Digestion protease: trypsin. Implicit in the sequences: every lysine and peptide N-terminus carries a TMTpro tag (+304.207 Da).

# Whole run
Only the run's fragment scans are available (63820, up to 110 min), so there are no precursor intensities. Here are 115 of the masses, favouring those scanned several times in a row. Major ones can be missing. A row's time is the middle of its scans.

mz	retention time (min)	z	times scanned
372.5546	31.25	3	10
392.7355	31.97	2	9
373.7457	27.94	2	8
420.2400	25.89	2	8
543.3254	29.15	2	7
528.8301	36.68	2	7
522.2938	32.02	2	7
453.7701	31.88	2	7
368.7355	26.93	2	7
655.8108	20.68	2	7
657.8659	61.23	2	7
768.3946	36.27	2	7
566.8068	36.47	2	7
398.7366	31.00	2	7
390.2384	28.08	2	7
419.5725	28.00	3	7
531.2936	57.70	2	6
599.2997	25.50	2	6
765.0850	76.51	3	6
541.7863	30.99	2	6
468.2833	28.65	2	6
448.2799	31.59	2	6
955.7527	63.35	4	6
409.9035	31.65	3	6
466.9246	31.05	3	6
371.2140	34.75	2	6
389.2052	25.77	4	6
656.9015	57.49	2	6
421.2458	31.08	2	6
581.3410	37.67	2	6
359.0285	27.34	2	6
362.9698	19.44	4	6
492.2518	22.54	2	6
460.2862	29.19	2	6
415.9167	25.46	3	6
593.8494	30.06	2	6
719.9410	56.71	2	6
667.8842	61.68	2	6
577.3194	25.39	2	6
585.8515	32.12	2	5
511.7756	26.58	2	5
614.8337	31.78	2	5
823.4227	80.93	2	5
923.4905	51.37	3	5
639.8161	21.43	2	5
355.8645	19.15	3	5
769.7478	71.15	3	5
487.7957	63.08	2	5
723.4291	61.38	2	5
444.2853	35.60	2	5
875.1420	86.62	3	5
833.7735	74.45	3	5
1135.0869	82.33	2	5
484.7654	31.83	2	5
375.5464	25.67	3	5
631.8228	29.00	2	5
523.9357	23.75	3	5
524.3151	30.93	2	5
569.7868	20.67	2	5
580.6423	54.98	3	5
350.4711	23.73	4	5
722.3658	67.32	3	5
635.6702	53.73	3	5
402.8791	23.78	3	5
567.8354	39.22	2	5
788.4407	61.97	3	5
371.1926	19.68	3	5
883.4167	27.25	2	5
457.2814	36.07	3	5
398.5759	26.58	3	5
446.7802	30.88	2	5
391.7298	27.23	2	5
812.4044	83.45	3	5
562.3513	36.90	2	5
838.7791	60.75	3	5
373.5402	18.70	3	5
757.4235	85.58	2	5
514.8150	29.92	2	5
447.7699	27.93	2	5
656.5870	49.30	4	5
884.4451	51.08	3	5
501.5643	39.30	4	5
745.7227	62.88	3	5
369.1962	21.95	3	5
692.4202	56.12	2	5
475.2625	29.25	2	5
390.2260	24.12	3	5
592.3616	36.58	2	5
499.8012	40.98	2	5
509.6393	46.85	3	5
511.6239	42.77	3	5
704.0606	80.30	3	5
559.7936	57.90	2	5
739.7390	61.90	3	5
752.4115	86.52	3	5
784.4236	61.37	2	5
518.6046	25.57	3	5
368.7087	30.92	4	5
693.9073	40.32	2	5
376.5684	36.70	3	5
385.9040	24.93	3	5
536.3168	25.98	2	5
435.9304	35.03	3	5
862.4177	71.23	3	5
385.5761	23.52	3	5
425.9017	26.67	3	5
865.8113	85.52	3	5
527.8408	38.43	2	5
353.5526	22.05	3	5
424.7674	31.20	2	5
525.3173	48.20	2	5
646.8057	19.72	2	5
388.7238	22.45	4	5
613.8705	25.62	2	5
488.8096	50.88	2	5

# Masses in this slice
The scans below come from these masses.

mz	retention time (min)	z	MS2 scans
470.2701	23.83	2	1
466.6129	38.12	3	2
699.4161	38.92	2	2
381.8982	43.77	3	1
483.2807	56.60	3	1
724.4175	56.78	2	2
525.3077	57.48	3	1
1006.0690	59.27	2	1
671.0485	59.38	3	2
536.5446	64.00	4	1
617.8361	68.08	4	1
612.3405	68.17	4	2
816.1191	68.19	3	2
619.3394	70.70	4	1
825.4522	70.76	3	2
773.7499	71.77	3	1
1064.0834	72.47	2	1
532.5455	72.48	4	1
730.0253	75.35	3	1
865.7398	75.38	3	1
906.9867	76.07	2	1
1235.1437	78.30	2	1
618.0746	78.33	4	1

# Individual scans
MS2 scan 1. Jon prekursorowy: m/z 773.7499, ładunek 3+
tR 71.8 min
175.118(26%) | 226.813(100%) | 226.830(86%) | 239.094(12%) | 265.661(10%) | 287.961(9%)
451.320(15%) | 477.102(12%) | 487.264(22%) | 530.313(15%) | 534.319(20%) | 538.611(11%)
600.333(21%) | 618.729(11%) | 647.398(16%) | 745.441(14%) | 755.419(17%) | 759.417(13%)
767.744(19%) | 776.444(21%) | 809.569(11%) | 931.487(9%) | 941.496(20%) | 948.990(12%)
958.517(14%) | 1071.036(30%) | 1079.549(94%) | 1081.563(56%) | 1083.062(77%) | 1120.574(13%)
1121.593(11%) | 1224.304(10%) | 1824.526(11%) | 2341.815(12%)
Fragment ions:
- y1 +R, 175.118
- y4 +AQR, 530.313
- y4++, 265.661
- y7 +WLE, 958.517
- y9++ +IQ, 600.333
- b2 +TQ, 534.319
- b3 +L, 647.398
- b4 +E, 776.444
- b7 +NTE, 1120.574
- y6-NH3, 755.419
- y7-NH3, 941.496
- b4-NH3, 759.417
- parent-H2O+++, 767.744
Possible sequences:
1. TQLENTEIQWLEAQRR | 90%

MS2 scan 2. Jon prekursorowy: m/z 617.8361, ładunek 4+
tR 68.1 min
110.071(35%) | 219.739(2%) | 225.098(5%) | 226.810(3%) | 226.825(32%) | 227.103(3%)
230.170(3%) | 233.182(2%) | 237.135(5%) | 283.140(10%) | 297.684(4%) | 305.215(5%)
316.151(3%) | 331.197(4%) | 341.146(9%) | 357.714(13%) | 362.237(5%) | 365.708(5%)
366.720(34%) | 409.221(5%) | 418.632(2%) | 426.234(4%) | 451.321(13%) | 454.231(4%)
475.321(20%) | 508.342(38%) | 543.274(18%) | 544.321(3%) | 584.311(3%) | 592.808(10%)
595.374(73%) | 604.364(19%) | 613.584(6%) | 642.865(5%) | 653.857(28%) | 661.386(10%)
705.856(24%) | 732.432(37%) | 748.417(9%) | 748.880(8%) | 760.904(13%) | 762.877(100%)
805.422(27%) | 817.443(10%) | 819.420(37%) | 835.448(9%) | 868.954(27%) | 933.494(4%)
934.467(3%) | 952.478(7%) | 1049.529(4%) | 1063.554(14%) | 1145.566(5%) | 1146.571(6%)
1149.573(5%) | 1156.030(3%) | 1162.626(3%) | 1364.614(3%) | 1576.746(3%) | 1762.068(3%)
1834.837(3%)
Fragment ions:
- y1 +K, 451.321
- y2 +G, 508.342
- y3 +S, 595.374
- y4 +H, 732.432
- y4++, 366.720
- y9++, 653.857
- y11++ +DV, 760.904
- y12++ +L, 817.443
- b1 +G, 362.237
- b2 +I, 475.321
- b3 +E, 604.364
- b4 +G, 661.386
- b5 +S, 748.417
- b6 +S, 835.448
- b8 +LD, 1063.554
- b9 +V, 1162.626
- y4-H2O++, 357.714
- parent-NH3++++, 613.584
- internal HS, 225.098
- internal VH, 237.135
- internal SLD, 316.151
- H immonium, 110.071
- whole tag, 305.215
Possible sequences:
1. GIEGSSLDVPENIVHSGK and a sodium ion in place of a proton (+21.982 Da), position not fixed by the fragments | 90%

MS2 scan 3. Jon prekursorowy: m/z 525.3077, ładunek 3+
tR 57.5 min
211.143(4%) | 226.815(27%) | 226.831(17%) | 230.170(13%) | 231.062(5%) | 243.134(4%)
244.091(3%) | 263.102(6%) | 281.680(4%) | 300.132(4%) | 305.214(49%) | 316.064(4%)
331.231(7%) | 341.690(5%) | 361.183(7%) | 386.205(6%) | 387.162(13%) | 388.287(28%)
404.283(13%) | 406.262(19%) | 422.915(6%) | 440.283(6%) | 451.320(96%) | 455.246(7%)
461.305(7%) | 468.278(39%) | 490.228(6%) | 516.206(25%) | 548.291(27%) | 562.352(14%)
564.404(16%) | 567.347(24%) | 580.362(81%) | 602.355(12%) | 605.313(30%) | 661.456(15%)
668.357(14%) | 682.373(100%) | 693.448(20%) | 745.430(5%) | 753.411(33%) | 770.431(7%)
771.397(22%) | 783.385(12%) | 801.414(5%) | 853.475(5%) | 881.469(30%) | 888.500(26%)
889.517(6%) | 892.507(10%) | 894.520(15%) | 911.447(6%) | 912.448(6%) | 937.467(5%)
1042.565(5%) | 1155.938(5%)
Fragment ions:
- y1 +K, 451.320
- y2 +E, 580.362
- y3 +I, 693.448
- b1 +Y, 468.278
- b2 +V, 567.347
- b3 +D, 682.373
- b4 +A, 753.411
- b5 +Q, 881.469
- y2-H2O, 562.352
- y2-H2O++, 281.680
- a1, 440.283
- a5, 853.475
- internal IE, 243.134
- whole tag, 305.214
Possible sequences:
1. YVDAQIEK | 99%

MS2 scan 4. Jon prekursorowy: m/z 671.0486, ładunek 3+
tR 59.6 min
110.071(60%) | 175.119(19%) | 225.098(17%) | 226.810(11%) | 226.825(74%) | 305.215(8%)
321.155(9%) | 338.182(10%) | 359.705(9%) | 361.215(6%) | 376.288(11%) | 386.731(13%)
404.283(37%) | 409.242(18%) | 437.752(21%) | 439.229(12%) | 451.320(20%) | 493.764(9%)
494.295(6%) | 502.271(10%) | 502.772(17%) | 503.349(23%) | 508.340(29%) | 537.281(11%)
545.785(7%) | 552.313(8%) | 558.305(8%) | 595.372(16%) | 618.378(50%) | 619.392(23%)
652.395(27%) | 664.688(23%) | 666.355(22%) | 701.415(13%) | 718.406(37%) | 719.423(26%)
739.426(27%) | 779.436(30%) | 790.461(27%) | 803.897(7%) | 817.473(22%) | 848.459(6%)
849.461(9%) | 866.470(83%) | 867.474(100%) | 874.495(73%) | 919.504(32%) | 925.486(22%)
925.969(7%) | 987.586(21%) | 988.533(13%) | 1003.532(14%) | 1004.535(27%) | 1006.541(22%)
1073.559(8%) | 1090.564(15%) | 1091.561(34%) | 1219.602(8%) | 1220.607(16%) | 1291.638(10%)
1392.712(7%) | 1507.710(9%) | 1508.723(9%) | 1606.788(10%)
Fragment ions:
- y1 +K, 451.320
- y2 +G, 508.340
- y3 +S, 595.372
- y4 +G, 652.395
- y5 +S, 739.426
- y7 +GE, 925.486
- b4, 718.406
- b5 +V, 817.473
- b6 +G, 874.495
- b7 +I, 987.586
- y5-H2O++, 361.215
- y8-H2O, 1006.541
- whole tag, 305.215
Possible sequences:
1. QGEVVGIVGESGSGK | 99%
Another precursor seems to contribute: VVDTAESHSLNLTYR, charge 3, m/z 670.36; its peaks: y1 175.119, y2 338.182, y3 439.229, b2 503.349, y4 552.313, b3 618.378, y5 666.355, b4 719.423, y6 779.436, b5 790.461, y7 866.470, b6 919.504, y8 1003.532, y9 1090.564, y10 1219.602

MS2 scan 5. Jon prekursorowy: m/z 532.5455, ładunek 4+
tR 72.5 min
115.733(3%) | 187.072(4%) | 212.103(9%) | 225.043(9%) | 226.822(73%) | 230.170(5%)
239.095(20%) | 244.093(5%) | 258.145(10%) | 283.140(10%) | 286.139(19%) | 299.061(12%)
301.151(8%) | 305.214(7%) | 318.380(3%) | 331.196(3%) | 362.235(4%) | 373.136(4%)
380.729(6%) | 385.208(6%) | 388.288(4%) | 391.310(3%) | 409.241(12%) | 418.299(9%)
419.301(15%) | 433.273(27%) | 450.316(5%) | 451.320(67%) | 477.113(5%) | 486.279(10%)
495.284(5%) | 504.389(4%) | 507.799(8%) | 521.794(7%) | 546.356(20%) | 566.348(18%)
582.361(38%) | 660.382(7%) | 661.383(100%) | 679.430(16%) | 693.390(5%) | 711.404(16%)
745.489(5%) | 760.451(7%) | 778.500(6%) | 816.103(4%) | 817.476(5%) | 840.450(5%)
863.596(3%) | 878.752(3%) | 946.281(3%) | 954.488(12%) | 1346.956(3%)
Fragment ions:
- y1 +K, 451.320
- y2 +M, 582.361
- y3 +E, 711.404
- y4 +E, 840.450
- y5 +N, 954.488
- b1 +G, 362.235
- b2 +A, 433.273
- b3 +L, 546.356
- b4 +D, 661.383
- b5 +V, 760.451
- b6 +G, 817.476
- y3-H2O, 693.390
- internal NE, 244.093
- internal GATA, 301.151
- internal NEE, 373.136
- internal LDVG, 385.208
- whole tag, 305.214
Possible sequences:
1. GALDVGATAINEEMK | 99%

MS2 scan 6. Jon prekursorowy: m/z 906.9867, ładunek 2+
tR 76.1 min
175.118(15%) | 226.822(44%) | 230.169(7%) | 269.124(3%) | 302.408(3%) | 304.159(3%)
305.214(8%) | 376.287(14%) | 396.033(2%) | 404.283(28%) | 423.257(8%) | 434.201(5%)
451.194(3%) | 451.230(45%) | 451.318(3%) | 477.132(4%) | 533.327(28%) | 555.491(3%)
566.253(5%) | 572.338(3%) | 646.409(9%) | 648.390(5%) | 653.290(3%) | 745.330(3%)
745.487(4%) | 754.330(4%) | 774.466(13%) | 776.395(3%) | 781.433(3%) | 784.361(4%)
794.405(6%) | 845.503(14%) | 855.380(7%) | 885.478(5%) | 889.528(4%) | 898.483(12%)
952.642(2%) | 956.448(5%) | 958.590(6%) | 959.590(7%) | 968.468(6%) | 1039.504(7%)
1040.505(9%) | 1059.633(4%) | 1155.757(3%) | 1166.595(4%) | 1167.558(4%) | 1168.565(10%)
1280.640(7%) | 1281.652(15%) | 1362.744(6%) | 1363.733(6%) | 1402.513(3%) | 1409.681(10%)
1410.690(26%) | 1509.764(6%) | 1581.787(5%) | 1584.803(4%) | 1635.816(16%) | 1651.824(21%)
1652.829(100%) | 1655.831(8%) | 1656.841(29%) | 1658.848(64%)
Fragment ions:
- y1 +R, 175.118
- y2 +E, 304.159
- y3 +F, 451.230
- y4 +D, 566.253
- y5 +S, 653.290
- y6 +T, 754.330
- y7 +T, 855.380
- y8 +L, 968.468
- y9 +A, 1039.504
- y10 +Q, 1167.558
- y11 +L, 1280.640
- y12 +E, 1409.681
- b1 +V, 404.283
- b2 +E, 533.327
- b3 +L, 646.409
- b4 +Q, 774.466
- b5 +A, 845.503
- b6 +L, 958.590
- b7 +T, 1059.633
- b10 +TSD, 1362.744
- y3-NH3, 434.201
- a1, 376.287
- parent-NH3++, 898.483
- whole tag, 305.214
Possible sequences:
1. VELQALTTSDFER | 99%

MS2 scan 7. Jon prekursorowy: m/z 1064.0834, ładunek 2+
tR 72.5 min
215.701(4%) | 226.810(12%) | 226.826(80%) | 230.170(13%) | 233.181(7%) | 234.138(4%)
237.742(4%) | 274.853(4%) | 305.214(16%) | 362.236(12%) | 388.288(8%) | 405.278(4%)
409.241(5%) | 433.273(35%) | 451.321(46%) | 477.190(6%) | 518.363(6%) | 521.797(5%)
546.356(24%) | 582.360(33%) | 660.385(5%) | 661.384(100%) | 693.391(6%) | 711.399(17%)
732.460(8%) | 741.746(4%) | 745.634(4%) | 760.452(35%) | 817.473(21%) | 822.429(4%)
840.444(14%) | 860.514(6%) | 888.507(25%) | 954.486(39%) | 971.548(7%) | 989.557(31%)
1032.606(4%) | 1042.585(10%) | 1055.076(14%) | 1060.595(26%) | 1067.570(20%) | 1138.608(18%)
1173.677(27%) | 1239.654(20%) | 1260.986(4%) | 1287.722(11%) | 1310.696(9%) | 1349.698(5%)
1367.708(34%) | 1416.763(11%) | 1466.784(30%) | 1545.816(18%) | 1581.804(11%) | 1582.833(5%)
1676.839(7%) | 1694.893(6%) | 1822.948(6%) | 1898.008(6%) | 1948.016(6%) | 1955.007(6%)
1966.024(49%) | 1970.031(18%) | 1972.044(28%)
Same neutral mass as scan 5, in a different charge state and at about the same time. Recurring here: scan 5's b4, b5, b6, y1, y2, y3, y4 and y5.
Fragment ions:
- y1 +K, 451.321
- y2 +M, 582.360
- y3 +E, 711.399
- y4 +E, 840.444
- y5 +N, 954.486
- y6 +I, 1067.570
- y7 +A, 1138.608
- y8 +T, 1239.654
- y9 +A, 1310.696
- y10 +G, 1367.708
- y11 +V, 1466.784
- y12 +D, 1581.804
- y13 +L, 1694.893
- b1 +G, 362.236
- b2 +A, 433.273
- b3 +L, 546.356
- b4 +D, 661.384
- b5 +V, 760.452
- b6 +G, 817.473
- b7 +A, 888.507
- b8 +T, 989.557
- b9 +A, 1060.595
- b10 +I, 1173.677
- b11 +N, 1287.722
- b12 +E, 1416.763
- b13 +E, 1545.816
- b14 +M, 1676.839
- y3-H2O, 693.391
- y4-H2O, 822.429
- y10-H2O, 1349.698
- b8-H2O, 971.548
- b9-H2O, 1042.585
- a2, 405.278
- a3, 518.363
- a5, 732.460
- a7, 860.514
- a9, 1032.606
- parent-H2O++, 1055.076
- whole tag, 305.214
Possible sequences:
1. GALDVGATAINEEMK | 99%

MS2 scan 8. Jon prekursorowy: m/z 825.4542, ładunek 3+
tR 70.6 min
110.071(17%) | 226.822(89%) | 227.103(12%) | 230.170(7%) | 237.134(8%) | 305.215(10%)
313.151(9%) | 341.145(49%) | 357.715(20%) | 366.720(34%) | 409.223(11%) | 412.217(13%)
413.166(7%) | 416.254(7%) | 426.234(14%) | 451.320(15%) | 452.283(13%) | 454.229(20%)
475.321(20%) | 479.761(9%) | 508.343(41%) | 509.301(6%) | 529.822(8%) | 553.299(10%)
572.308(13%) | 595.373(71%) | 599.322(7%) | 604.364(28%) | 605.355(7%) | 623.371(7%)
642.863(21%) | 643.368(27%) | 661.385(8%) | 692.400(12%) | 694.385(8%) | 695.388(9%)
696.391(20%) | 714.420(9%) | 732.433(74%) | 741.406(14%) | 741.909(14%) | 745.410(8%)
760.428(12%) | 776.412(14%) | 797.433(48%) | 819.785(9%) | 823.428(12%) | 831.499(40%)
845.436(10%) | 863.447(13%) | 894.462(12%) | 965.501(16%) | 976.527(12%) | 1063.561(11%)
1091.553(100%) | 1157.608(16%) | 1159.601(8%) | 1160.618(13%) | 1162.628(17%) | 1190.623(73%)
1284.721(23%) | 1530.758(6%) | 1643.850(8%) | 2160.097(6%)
Relative to scan 2, the neutral mass is about 6.03 Da heavier. Recurring here: that scan's b2, b3, b4, y1, y2, y3, y4 and y4++.
Fragment ions:
- y1 +K, 451.320
- y2 +G, 508.343
- y3 +S, 595.373
- y4 +H, 732.433
- y4++, 366.720
- y5 +V, 831.499
- y5++, 416.254
- y7++ +NI, 529.822
- y9 +PE, 1284.721
- y9++, 642.863
- y10++ +V, 692.400
- b2 +GI, 475.321
- b3 +E, 604.364
- b4 +G, 661.385
- b5 +S[+27.9949], 776.412
- b6 +S, 863.447
- b7 +L, 976.527
- b8 +D, 1091.553
- b9 +V, 1190.623
- b12 +PEN, 1530.758
- b13 +I, 1643.850
- y4-H2O, 714.420
- y4-H2O++, 357.715
- y11-NH3++, 741.406
- b4-H2O, 643.368
- b6-H2O, 845.436
- a8, 1063.561
- a9, 1162.628
- internal PE, 227.103
- internal VH, 237.134
- internal PEN, 341.145
- internal PENI, 454.229
- internal PENIV, 553.299
- H immonium, 110.071
- whole tag, 305.215
- y11-NH3++ isotope, 741.909
Possible sequences:
1. GIEGS[+27.9949]SLDVPENIVHSGK | 90%

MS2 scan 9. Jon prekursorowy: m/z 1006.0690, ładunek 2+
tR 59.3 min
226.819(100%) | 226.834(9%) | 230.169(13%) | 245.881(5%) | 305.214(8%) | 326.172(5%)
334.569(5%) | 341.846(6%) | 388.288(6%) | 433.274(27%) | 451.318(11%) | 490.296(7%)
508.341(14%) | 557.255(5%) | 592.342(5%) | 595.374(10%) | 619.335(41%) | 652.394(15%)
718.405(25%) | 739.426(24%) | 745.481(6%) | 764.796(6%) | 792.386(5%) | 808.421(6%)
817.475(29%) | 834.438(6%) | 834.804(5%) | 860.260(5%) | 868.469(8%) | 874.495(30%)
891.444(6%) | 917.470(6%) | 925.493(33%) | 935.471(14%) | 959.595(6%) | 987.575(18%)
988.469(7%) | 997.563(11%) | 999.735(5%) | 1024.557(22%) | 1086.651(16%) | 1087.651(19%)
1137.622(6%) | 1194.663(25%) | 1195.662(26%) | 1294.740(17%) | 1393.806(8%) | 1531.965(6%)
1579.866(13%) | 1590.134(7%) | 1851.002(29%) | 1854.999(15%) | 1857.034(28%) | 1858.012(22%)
Same neutral mass as scan 4, at another charge and at about the same time. Recurring here: that scan's b6, b7, y1, y2, y3, y4, y5 and y7.
Fragment ions:
- y1 +K, 451.318
- y2 +G, 508.341
- y3 +S, 595.374
- y4 +G, 652.394
- y5 +S, 739.426
- y6 +E, 868.469
- y7 +G, 925.493
- y8 +V, 1024.557
- y10 +GI, 1194.663
- b1 +Q, 433.274
- b2 +G, 490.296
- b3 +E, 619.335
- b4 +V, 718.405
- b5 +V, 817.475
- b6 +G, 874.495
- b7 +I, 987.575
- b8 +V, 1086.651
- parent-NH3++, 997.563
- whole tag, 305.214
- b8 isotope, 1087.651
- y10 isotope, 1195.662
Possible sequences:
1. QGEVVGIVGESGSGK | 99%

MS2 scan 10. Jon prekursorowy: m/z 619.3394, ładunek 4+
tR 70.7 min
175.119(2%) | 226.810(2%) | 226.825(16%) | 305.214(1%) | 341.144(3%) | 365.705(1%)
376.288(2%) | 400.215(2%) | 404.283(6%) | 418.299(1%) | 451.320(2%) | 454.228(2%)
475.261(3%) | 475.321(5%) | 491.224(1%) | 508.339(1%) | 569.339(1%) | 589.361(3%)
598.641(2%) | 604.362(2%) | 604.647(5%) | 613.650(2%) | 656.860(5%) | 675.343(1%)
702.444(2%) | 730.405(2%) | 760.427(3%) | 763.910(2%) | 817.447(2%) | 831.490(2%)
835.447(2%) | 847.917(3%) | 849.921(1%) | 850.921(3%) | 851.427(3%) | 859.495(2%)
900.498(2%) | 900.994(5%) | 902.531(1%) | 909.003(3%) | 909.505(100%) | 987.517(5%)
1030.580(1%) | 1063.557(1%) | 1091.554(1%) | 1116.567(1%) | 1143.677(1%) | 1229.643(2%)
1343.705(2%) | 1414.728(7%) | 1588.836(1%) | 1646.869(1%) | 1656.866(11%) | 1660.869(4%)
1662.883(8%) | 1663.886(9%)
Fragment ions:
- y1 +K, 451.320
- y2 +G, 508.339
- y4 +HS[+27.9949], 760.427
- y5 +V, 859.495
- y9++, 656.860
- y11++ +DV, 763.910
- b2 +GI, 475.321
- b3 +E, 604.362
- b6 +GSS, 835.447
- b8 +LD, 1063.557
- b5-H2O, 730.405
- whole tag, 305.214
Possible sequences:
1. GIEGSSLDVPENIVHS[+27.9949]GK | 40%
2. something unlisted | 60%

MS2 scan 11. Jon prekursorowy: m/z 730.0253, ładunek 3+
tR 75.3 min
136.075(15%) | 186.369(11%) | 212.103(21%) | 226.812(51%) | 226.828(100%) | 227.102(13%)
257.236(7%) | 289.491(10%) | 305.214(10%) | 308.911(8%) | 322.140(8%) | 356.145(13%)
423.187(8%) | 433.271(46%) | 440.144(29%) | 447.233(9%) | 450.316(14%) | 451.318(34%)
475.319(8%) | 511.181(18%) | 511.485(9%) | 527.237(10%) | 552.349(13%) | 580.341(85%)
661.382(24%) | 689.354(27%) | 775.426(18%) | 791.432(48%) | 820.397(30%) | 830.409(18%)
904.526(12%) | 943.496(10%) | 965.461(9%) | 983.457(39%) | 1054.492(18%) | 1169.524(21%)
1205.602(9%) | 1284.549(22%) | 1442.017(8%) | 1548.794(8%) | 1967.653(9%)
Fragment ions:
- y4, 447.233
- y6 +EL, 689.354
- y7 +M, 820.397
- y8 +Y, 983.457
- y9 +A, 1054.492
- y10 +N[+0.9840], 1169.524
- y11 +D, 1284.549
- b1 +Q, 433.271
- b2 +F, 580.341
- b4 +PN, 791.432
- b5 +I, 904.526
- b8 +DN[+0.9840]A, 1205.602
- y8-H2O, 965.461
- a2, 552.349
- internal PN, 212.103
- Y immonium, 136.075
- whole tag, 305.214
Possible sequences:
1. QFPNIDN[+0.9840]AYMELGTNR | 99%

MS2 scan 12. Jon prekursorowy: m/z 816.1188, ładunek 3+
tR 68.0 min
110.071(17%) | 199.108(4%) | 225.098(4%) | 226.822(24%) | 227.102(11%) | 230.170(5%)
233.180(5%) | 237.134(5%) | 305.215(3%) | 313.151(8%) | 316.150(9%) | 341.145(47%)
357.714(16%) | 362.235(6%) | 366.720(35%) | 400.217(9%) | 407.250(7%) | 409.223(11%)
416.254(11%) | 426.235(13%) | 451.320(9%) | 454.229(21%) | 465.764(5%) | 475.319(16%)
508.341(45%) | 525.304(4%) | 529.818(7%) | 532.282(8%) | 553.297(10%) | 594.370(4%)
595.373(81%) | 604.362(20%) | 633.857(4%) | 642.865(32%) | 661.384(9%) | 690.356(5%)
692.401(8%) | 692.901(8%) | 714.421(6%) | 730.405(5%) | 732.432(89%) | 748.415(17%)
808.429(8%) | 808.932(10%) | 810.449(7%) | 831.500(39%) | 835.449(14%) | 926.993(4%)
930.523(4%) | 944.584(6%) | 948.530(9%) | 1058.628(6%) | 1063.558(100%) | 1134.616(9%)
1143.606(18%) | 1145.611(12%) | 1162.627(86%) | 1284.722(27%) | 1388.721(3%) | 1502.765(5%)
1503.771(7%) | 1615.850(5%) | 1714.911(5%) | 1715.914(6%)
Against scan 2, the neutral mass is about 21.98 Da lighter. Shared peaks include that scan's b6, b8, b9, y1, y2, y3, y4 and y4++. Moved by the same mass, divided by the ion's charge: scan 2's y9++ to 642.865.
Fragment ions:
- y1 +K, 451.320
- y2 +G, 508.341
- y3 +S, 595.373
- y4 +H, 732.432
- y4++, 366.720
- y5 +V, 831.500
- y5++, 416.254
- y6 +I, 944.584
- y7 +N, 1058.628
- y7++, 529.818
- y9 +PE, 1284.722
- y9++, 642.865
- y10++ +V, 692.401
- b1 +G, 362.235
- b2 +I, 475.319
- b3 +E, 604.362
- b4 +G, 661.384
- b5 +S, 748.415
- b6 +S, 835.449
- b7 +L, 948.530
- b8 +D, 1063.558
- b9 +V, 1162.627
- b11 +PE, 1388.721
- b12 +N, 1502.765
- b13 +I, 1615.850
- b14 +V, 1714.911
- y4-H2O, 714.421
- y4-H2O++, 357.714
- y5-H2O++, 407.250
- y9-H2O++, 633.857
- b5-H2O, 730.405
- b7-H2O, 930.523
- parent-NH3+++, 810.449
- internal PE-CO, 199.108
- internal HS, 225.098
- internal PE, 227.102
- internal VH, 237.134
- internal SLD, 316.150
- internal PEN, 341.145
- internal PENI, 454.229
- internal PENIV, 553.297
- internal PENIVH, 690.356
- H immonium, 110.071
- whole tag, 305.215
- y10++ isotope, 692.901
- b12 isotope, 1503.771
- b14 isotope, 1715.914
Possible sequences:
1. GIEGSSLDVPENIVHSGK | 99%

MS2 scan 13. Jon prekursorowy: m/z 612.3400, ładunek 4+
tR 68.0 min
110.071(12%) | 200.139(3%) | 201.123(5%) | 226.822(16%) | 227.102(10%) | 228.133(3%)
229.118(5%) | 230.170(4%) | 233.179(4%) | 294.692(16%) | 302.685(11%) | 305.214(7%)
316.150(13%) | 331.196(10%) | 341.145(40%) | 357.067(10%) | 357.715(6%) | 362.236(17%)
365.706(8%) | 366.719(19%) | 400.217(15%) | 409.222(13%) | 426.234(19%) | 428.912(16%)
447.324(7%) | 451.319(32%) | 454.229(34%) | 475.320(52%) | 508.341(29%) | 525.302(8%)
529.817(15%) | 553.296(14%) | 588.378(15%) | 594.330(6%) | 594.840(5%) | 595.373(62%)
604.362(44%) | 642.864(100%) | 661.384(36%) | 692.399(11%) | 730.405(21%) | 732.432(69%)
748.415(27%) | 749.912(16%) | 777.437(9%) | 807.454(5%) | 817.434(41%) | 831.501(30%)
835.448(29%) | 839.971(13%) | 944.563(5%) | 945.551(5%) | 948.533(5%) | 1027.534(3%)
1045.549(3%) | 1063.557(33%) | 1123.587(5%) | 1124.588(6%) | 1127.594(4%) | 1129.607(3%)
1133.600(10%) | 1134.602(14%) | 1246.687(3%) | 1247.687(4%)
The same neutral mass as scan 12, in a different charge state and at about the same time. Shared peaks include that scan's y2, y3, y4, y4++, y5, y7++, y9++ and y10++.
Fragment ions:
- y1 +K, 451.319
- y2 +G, 508.341
- y3 +S, 595.373
- y4 +H, 732.432
- y4++, 366.719
- y5 +V, 831.501
- y7++ +NI, 529.817
- y9++ +PE, 642.864
- y9+++, 428.912
- y10++ +V, 692.399
- y11++ +D, 749.912
- b1 +G, 362.236
- b2 +I, 475.320
- b3 +E, 604.362
- b4 +G, 661.384
- b5 +S, 748.415
- b6 +S, 835.448
- b7 +L, 948.533
- b8 +D, 1063.557
- y4-H2O++, 357.715
- b5-H2O, 730.405
- b6-H2O, 817.434
- b8-H2O, 1045.549
- a2, 447.324
- a6, 807.454
- internal NI-CO, 200.139
- internal SL, 201.123
- internal PE, 227.102
- internal NI, 228.133
- internal LD, 229.118
- internal SLD, 316.150
- internal PEN, 341.145
- internal PENI, 454.229
- internal PENIV, 553.296
- H immonium, 110.071
- whole tag, 305.214
Possible sequences:
1. GIEGSSLDVPENIVHSGK | 99%

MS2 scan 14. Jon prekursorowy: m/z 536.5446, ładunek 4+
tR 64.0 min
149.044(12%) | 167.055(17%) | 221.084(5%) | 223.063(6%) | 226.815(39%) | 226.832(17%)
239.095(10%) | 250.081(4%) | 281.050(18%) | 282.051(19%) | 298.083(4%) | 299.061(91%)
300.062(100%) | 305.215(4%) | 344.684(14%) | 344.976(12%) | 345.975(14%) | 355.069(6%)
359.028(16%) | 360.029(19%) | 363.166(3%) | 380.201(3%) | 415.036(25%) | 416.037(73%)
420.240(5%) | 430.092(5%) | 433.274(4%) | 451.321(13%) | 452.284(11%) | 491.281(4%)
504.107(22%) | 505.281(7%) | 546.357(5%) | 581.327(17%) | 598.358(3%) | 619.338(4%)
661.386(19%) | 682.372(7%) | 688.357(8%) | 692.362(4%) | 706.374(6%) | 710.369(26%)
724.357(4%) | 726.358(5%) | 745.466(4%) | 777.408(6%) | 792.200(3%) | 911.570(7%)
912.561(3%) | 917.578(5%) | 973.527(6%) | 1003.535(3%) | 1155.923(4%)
Relative to scan 5, this peptide measures about 16.00 Da heavier. Recurring here: scan 5's b2, b3, b4 and y1. Moved by the same mass: scan 5's y2 to 598.358.
Fragment ions:
- y1 +K, 451.321
- y2 +M[+15.9949], 598.358
- y10++, 692.362
- b2 +GA, 433.274
- b3 +L, 546.357
- b4 +D, 661.386
- y2-NH3, 581.327
- y3-NH3, 710.369
- whole tag, 305.215
Possible sequences:
1. GALDVGATAINEEM[+15.9949]K | 90%

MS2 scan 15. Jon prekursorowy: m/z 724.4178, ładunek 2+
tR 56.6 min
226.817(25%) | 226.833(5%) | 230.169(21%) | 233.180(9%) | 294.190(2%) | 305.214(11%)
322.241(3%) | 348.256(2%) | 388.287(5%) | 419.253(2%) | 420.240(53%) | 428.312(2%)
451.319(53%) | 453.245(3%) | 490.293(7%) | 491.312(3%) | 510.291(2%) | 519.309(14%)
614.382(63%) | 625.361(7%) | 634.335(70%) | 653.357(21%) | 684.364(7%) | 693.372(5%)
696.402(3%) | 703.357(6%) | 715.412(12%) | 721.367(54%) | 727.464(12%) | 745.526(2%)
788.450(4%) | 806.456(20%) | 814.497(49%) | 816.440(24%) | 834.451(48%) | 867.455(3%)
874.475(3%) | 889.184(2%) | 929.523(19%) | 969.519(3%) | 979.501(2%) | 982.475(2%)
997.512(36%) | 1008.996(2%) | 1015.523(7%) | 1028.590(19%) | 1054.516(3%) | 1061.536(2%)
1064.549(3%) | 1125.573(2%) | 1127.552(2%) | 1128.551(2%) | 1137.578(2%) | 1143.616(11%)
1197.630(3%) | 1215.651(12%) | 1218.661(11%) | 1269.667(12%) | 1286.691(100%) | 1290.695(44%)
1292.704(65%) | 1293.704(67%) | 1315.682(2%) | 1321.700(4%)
Fragment ions:
- y1 +K, 451.319
- y2 +Y, 614.382
- y3 +I, 727.464
- y4 +S, 814.497
- y5 +D, 929.523
- y6 +V, 1028.590
- b1 +D, 420.240
- b2 +V, 519.309
- b3 +D, 634.335
- b4 +S, 721.367
- b5 +I, 834.451
- b6 +Y, 997.512
- b4-H2O, 703.357
- b5-H2O, 816.440
- b6-H2O, 979.501
- a2, 491.312
- a4, 693.372
- a5, 806.456
- a6, 969.519
- parent-H2O++, 715.412
- whole tag, 305.214
Possible sequences:
1. DVDSIYK | 99%

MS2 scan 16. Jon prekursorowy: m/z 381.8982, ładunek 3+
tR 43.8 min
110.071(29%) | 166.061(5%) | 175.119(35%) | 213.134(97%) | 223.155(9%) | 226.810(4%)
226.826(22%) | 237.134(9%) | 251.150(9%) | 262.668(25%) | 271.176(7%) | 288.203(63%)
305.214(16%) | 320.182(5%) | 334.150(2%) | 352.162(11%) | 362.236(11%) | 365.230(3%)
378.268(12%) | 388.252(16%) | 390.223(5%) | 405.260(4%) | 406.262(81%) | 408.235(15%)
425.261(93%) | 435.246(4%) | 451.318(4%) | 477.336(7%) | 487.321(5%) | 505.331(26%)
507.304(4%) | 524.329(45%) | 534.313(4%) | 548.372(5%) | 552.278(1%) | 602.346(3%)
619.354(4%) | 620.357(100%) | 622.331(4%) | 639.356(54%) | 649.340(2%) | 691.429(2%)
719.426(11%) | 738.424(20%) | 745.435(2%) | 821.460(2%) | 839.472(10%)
Fragment ions:
- y1 +R, 175.119
- y2 +I, 288.203
- y3 +H, 425.261
- y3++, 213.134
- y4 +V, 524.329
- y4++, 262.668
- y5 +D, 639.356
- y5++, 320.182
- y6 +V, 738.424
- b1 +T, 406.262
- b2 +V, 505.331
- b3 +D, 620.357
- b4 +V, 719.426
- y2-NH3, 271.176
- y3-NH3, 408.235
- y4-NH3, 507.304
- y5-NH3, 622.331
- b2-H2O, 487.321
- b3-H2O, 602.346
- a1, 378.268
- a2, 477.336
- a4, 691.429
- internal HI-CO, 223.155
- internal VH, 237.134
- internal HI, 251.150
- internal DVH, 352.162
- H immonium, 110.071
- whole tag, 305.214
Possible sequences:
1. TVDVHIR | 99%

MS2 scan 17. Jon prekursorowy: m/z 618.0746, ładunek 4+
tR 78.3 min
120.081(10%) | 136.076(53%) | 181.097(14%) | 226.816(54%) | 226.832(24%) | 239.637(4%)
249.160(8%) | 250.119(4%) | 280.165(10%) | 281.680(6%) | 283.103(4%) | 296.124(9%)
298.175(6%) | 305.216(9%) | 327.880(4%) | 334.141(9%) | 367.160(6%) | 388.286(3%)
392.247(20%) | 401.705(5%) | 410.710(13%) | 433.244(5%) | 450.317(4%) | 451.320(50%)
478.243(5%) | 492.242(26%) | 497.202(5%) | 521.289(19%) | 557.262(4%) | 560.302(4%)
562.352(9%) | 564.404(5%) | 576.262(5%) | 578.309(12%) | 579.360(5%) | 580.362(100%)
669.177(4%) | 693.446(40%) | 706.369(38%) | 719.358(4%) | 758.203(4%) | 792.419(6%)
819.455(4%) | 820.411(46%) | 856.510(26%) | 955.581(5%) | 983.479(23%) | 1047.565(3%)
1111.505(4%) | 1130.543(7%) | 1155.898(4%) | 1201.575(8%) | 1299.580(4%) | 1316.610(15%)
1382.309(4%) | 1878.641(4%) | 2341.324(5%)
Fragment ions:
- y1 +K, 451.320
- y2 +E, 580.362
- y3 +I, 693.446
- y4 +Y, 856.510
- y5 +V, 955.581
- b1 +S, 392.247
- b2 +E, 521.289
- b3 +G, 578.309
- b4 +Q, 706.369
- b5 +N, 820.411
- b6 +Y, 983.479
- b7 +F, 1130.543
- b8 +A, 1201.575
- b9 +D, 1316.610
- y2-H2O, 562.352
- y2-H2O++, 281.680
- b3-H2O, 560.302
- b9-NH3, 1299.580
- a5, 792.419
- internal PTV-H2O, 280.165
- internal PTV, 298.175
- internal FAD, 334.141
- internal YFAD, 497.202
- F immonium, 120.081
- Y immonium, 136.076
- whole tag, 305.216
Possible sequences:
1. SEGQNYFADPTVYIEK | 99%

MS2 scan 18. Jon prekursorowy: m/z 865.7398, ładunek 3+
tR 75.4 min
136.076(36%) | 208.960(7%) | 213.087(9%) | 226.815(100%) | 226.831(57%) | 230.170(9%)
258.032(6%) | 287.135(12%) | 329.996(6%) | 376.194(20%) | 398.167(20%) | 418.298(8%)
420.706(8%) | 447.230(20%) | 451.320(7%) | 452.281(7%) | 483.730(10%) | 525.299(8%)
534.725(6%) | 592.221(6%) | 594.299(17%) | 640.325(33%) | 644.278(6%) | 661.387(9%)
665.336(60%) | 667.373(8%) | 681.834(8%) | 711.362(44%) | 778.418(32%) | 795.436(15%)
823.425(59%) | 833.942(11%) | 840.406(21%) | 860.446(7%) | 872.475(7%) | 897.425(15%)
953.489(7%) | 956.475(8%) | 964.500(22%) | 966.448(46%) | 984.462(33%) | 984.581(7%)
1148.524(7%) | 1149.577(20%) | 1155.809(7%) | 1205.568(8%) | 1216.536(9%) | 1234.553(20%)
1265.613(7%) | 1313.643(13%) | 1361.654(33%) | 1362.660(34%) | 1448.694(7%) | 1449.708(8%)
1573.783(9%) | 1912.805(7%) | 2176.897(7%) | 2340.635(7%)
Fragment ions:
- y3 +SNR, 376.194
- y4 +A, 447.230
- y5 +F, 594.299
- y6 +A, 665.336
- y7 +I, 778.418
- y8 +W, 964.500
- y10 +GQ, 1149.577
- y12 +PD, 1361.654
- y13 +S, 1448.694
- b2 +GY, 525.299
- b3 +D, 640.325
- b4 +A, 711.362
- b5 +E, 840.406
- b6 +G, 897.425
- b7 +S, 984.462
- b9 +YS, 1234.553
- b7-H2O, 966.448
- b9-H2O, 1216.536
- internal PD, 213.087
- internal PDGQ, 398.167
- Y immonium, 136.076
- y12 isotope, 1362.660
- y13 isotope, 1449.708
Possible sequences:
1. GYDAEGSYSPDGQWIAFASNR | 99%

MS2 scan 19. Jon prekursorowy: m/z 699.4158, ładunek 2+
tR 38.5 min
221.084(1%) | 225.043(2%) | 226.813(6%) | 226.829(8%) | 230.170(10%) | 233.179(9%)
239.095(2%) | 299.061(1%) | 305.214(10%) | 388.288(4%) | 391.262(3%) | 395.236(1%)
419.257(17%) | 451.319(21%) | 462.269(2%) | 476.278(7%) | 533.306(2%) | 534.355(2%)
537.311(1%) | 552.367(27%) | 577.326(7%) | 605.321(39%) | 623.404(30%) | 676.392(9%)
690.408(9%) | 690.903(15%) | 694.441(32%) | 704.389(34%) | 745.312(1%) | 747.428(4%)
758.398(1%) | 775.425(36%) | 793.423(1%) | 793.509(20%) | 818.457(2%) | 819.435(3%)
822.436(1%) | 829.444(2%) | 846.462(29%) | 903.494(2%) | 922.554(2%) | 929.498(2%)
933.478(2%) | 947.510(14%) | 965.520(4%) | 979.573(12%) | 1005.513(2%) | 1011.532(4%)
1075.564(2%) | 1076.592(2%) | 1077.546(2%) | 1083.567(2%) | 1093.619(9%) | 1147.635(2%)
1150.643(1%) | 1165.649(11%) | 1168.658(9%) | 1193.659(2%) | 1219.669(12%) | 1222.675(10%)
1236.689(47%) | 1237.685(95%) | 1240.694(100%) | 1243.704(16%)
Fragment ions:
- y1 +K, 451.319
- y2 +T, 552.367
- y3 +A, 623.404
- y4 +A, 694.441
- y5 +V, 793.509
- y6 +E, 922.554
- y7 +G, 979.573
- b1 +N, 419.257
- b2 +G, 476.278
- b3 +E, 605.321
- b4 +V, 704.389
- b5 +A, 775.425
- b6 +A, 846.462
- b7 +T, 947.510
- y2-H2O, 534.355
- b5-NH3, 758.398
- b6-NH3, 829.444
- b7-H2O, 929.498
- a1, 391.262
- a3, 577.326
- a4, 676.392
- a5, 747.428
- parent-H2O++, 690.408
- parent-NH3++, 690.903
- whole tag, 305.214
Possible sequences:
1. NGEVAATK | 99%

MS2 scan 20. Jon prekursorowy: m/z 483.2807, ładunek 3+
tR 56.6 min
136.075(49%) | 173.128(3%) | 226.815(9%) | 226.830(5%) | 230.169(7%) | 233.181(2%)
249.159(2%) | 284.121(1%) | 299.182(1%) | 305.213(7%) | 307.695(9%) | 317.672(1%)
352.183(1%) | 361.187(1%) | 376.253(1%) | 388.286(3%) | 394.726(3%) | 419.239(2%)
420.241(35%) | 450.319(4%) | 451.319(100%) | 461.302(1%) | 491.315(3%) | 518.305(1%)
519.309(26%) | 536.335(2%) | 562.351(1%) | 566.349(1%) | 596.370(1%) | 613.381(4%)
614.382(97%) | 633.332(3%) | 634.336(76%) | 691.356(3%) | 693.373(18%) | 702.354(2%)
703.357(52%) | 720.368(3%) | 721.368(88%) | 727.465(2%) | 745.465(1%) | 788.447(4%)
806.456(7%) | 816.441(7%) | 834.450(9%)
The same neutral mass as scan 15, in a different charge state and at about the same time. The peaks in common include that scan's b1, b2, b3, b4, b5, y1, y2 and y3.
Fragment ions:
- y1 +K, 451.319
- y2 +Y, 614.382
- y2++, 307.695
- y3 +I, 727.465
- b1 +D, 420.241
- b2 +V, 519.309
- b3 +D, 634.336
- b4 +S, 721.368
- b5 +I, 834.450
- y2-H2O, 596.370
- y2-NH3++, 299.182
- b4-H2O, 703.357
- b5-H2O, 816.441
- a2, 491.315
- a4, 693.373
- a5, 806.456
- Y immonium, 136.075
- whole tag, 305.213
Possible sequences:
1. DVDSIYK | 99%

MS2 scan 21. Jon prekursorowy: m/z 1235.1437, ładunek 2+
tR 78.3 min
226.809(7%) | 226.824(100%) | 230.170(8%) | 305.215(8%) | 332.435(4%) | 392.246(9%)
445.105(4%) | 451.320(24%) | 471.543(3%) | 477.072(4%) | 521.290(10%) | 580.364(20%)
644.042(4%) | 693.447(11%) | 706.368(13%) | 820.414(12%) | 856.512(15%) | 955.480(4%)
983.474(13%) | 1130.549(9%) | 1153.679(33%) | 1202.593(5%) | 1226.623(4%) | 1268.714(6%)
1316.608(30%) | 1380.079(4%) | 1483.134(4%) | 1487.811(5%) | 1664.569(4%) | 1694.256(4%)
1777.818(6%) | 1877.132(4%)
The same neutral mass as scan 17, at another charge and at about the same time. The peaks in common include scan 17's b5, b6, b7, b9, y1, y2, y3 and y4.
Fragment ions:
- y1 +K, 451.320
- y2 +E, 580.364
- y3 +I, 693.447
- y4 +Y, 856.512
- y7 +PTV, 1153.679
- y8 +D, 1268.714
- b1 +S, 392.246
- b2 +E, 521.290
- b4 +GQ, 706.368
- b5 +N, 820.414
- b6 +Y, 983.474
- b7 +F, 1130.549
- b9 +AD, 1316.608
- a6, 955.480
- parent-NH3++, 1226.623
- whole tag, 305.215
Possible sequences:
1. SEGQNYFADPTVYIEK | 99%

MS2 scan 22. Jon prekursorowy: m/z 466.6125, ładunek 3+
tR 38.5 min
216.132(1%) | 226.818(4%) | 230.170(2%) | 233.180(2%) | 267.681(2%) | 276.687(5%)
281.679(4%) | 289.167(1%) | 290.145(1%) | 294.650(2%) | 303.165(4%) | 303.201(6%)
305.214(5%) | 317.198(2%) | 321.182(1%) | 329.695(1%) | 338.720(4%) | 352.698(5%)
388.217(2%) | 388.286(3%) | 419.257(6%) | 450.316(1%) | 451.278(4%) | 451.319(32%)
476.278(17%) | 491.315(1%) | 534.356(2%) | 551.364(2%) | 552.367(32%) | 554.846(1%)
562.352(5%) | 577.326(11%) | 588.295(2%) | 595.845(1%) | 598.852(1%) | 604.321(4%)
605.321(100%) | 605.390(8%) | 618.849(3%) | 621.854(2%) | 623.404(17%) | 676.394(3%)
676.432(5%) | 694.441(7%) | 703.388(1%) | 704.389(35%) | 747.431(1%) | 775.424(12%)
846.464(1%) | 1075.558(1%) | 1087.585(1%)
The same neutral mass as scan 19, at another charge and at about the same time. Recurring here: that scan's b3, b4, b5, b6, y1, y2, y3 and y4.
Fragment ions:
- y1 +K, 451.319
- y2 +T, 552.367
- y2++, 276.687
- y3 +A, 623.404
- y4 +A, 694.441
- b1 +N, 419.257
- b2 +G, 476.278
- b3 +E, 605.321
- b4 +V, 704.389
- b5 +A, 775.424
- b6 +A, 846.464
- y2-H2O, 534.356
- y2-H2O++, 267.681
- y3-H2O, 605.390
- y3-H2O++, 303.201
- y4-H2O, 676.432
- y4-H2O++, 338.720
- b3-NH3, 588.295
- a3, 577.326
- a4, 676.394
- a5, 747.431
- whole tag, 305.214
Possible sequences:
1. NGEVAATK | 99%

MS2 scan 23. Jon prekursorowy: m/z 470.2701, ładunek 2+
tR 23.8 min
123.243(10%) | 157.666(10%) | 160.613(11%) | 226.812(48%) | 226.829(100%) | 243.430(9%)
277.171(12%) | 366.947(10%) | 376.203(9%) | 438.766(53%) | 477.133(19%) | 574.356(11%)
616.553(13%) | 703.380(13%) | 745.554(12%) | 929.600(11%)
Fragment ions: none made
Possible sequences: unknown

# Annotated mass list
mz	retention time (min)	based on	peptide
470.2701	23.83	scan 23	unlabelled
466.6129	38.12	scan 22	NGEVAATK
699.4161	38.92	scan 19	NGEVAATK
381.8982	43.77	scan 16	TVDVHIR
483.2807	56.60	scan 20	DVDSIYK
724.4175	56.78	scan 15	DVDSIYK
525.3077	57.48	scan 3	YVDAQIEK
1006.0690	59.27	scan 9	QGEVVGIVGESGSGK
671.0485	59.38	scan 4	QGEVVGIVGESGSGK
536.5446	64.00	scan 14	GALDVGATAINEEM[+15.9949]K
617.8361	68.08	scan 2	GIEGSSLDVPENIVHSGK and a sodium ion in place of a proton (+21.982 Da), position not fixed by the fragments
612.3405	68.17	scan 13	GIEGSSLDVPENIVHSGK
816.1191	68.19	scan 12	GIEGSSLDVPENIVHSGK
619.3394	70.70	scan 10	GIEGSSLDVPENIVHS[+27.9949]GK (only a guess)
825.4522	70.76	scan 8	GIEGS[+27.9949]SLDVPENIVHSGK
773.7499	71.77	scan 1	TQLENTEIQWLEAQRR
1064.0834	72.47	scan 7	GALDVGATAINEEMK
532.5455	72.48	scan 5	GALDVGATAINEEMK
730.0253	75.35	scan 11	QFPNIDN[+0.9840]AYMELGTNR
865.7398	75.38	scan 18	GYDAEGSYSPDGQWIAFASNR
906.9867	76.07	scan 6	VELQALTTSDFER
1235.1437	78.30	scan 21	SEGQNYFADPTVYIEK
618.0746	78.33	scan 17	SEGQNYFADPTVYIEK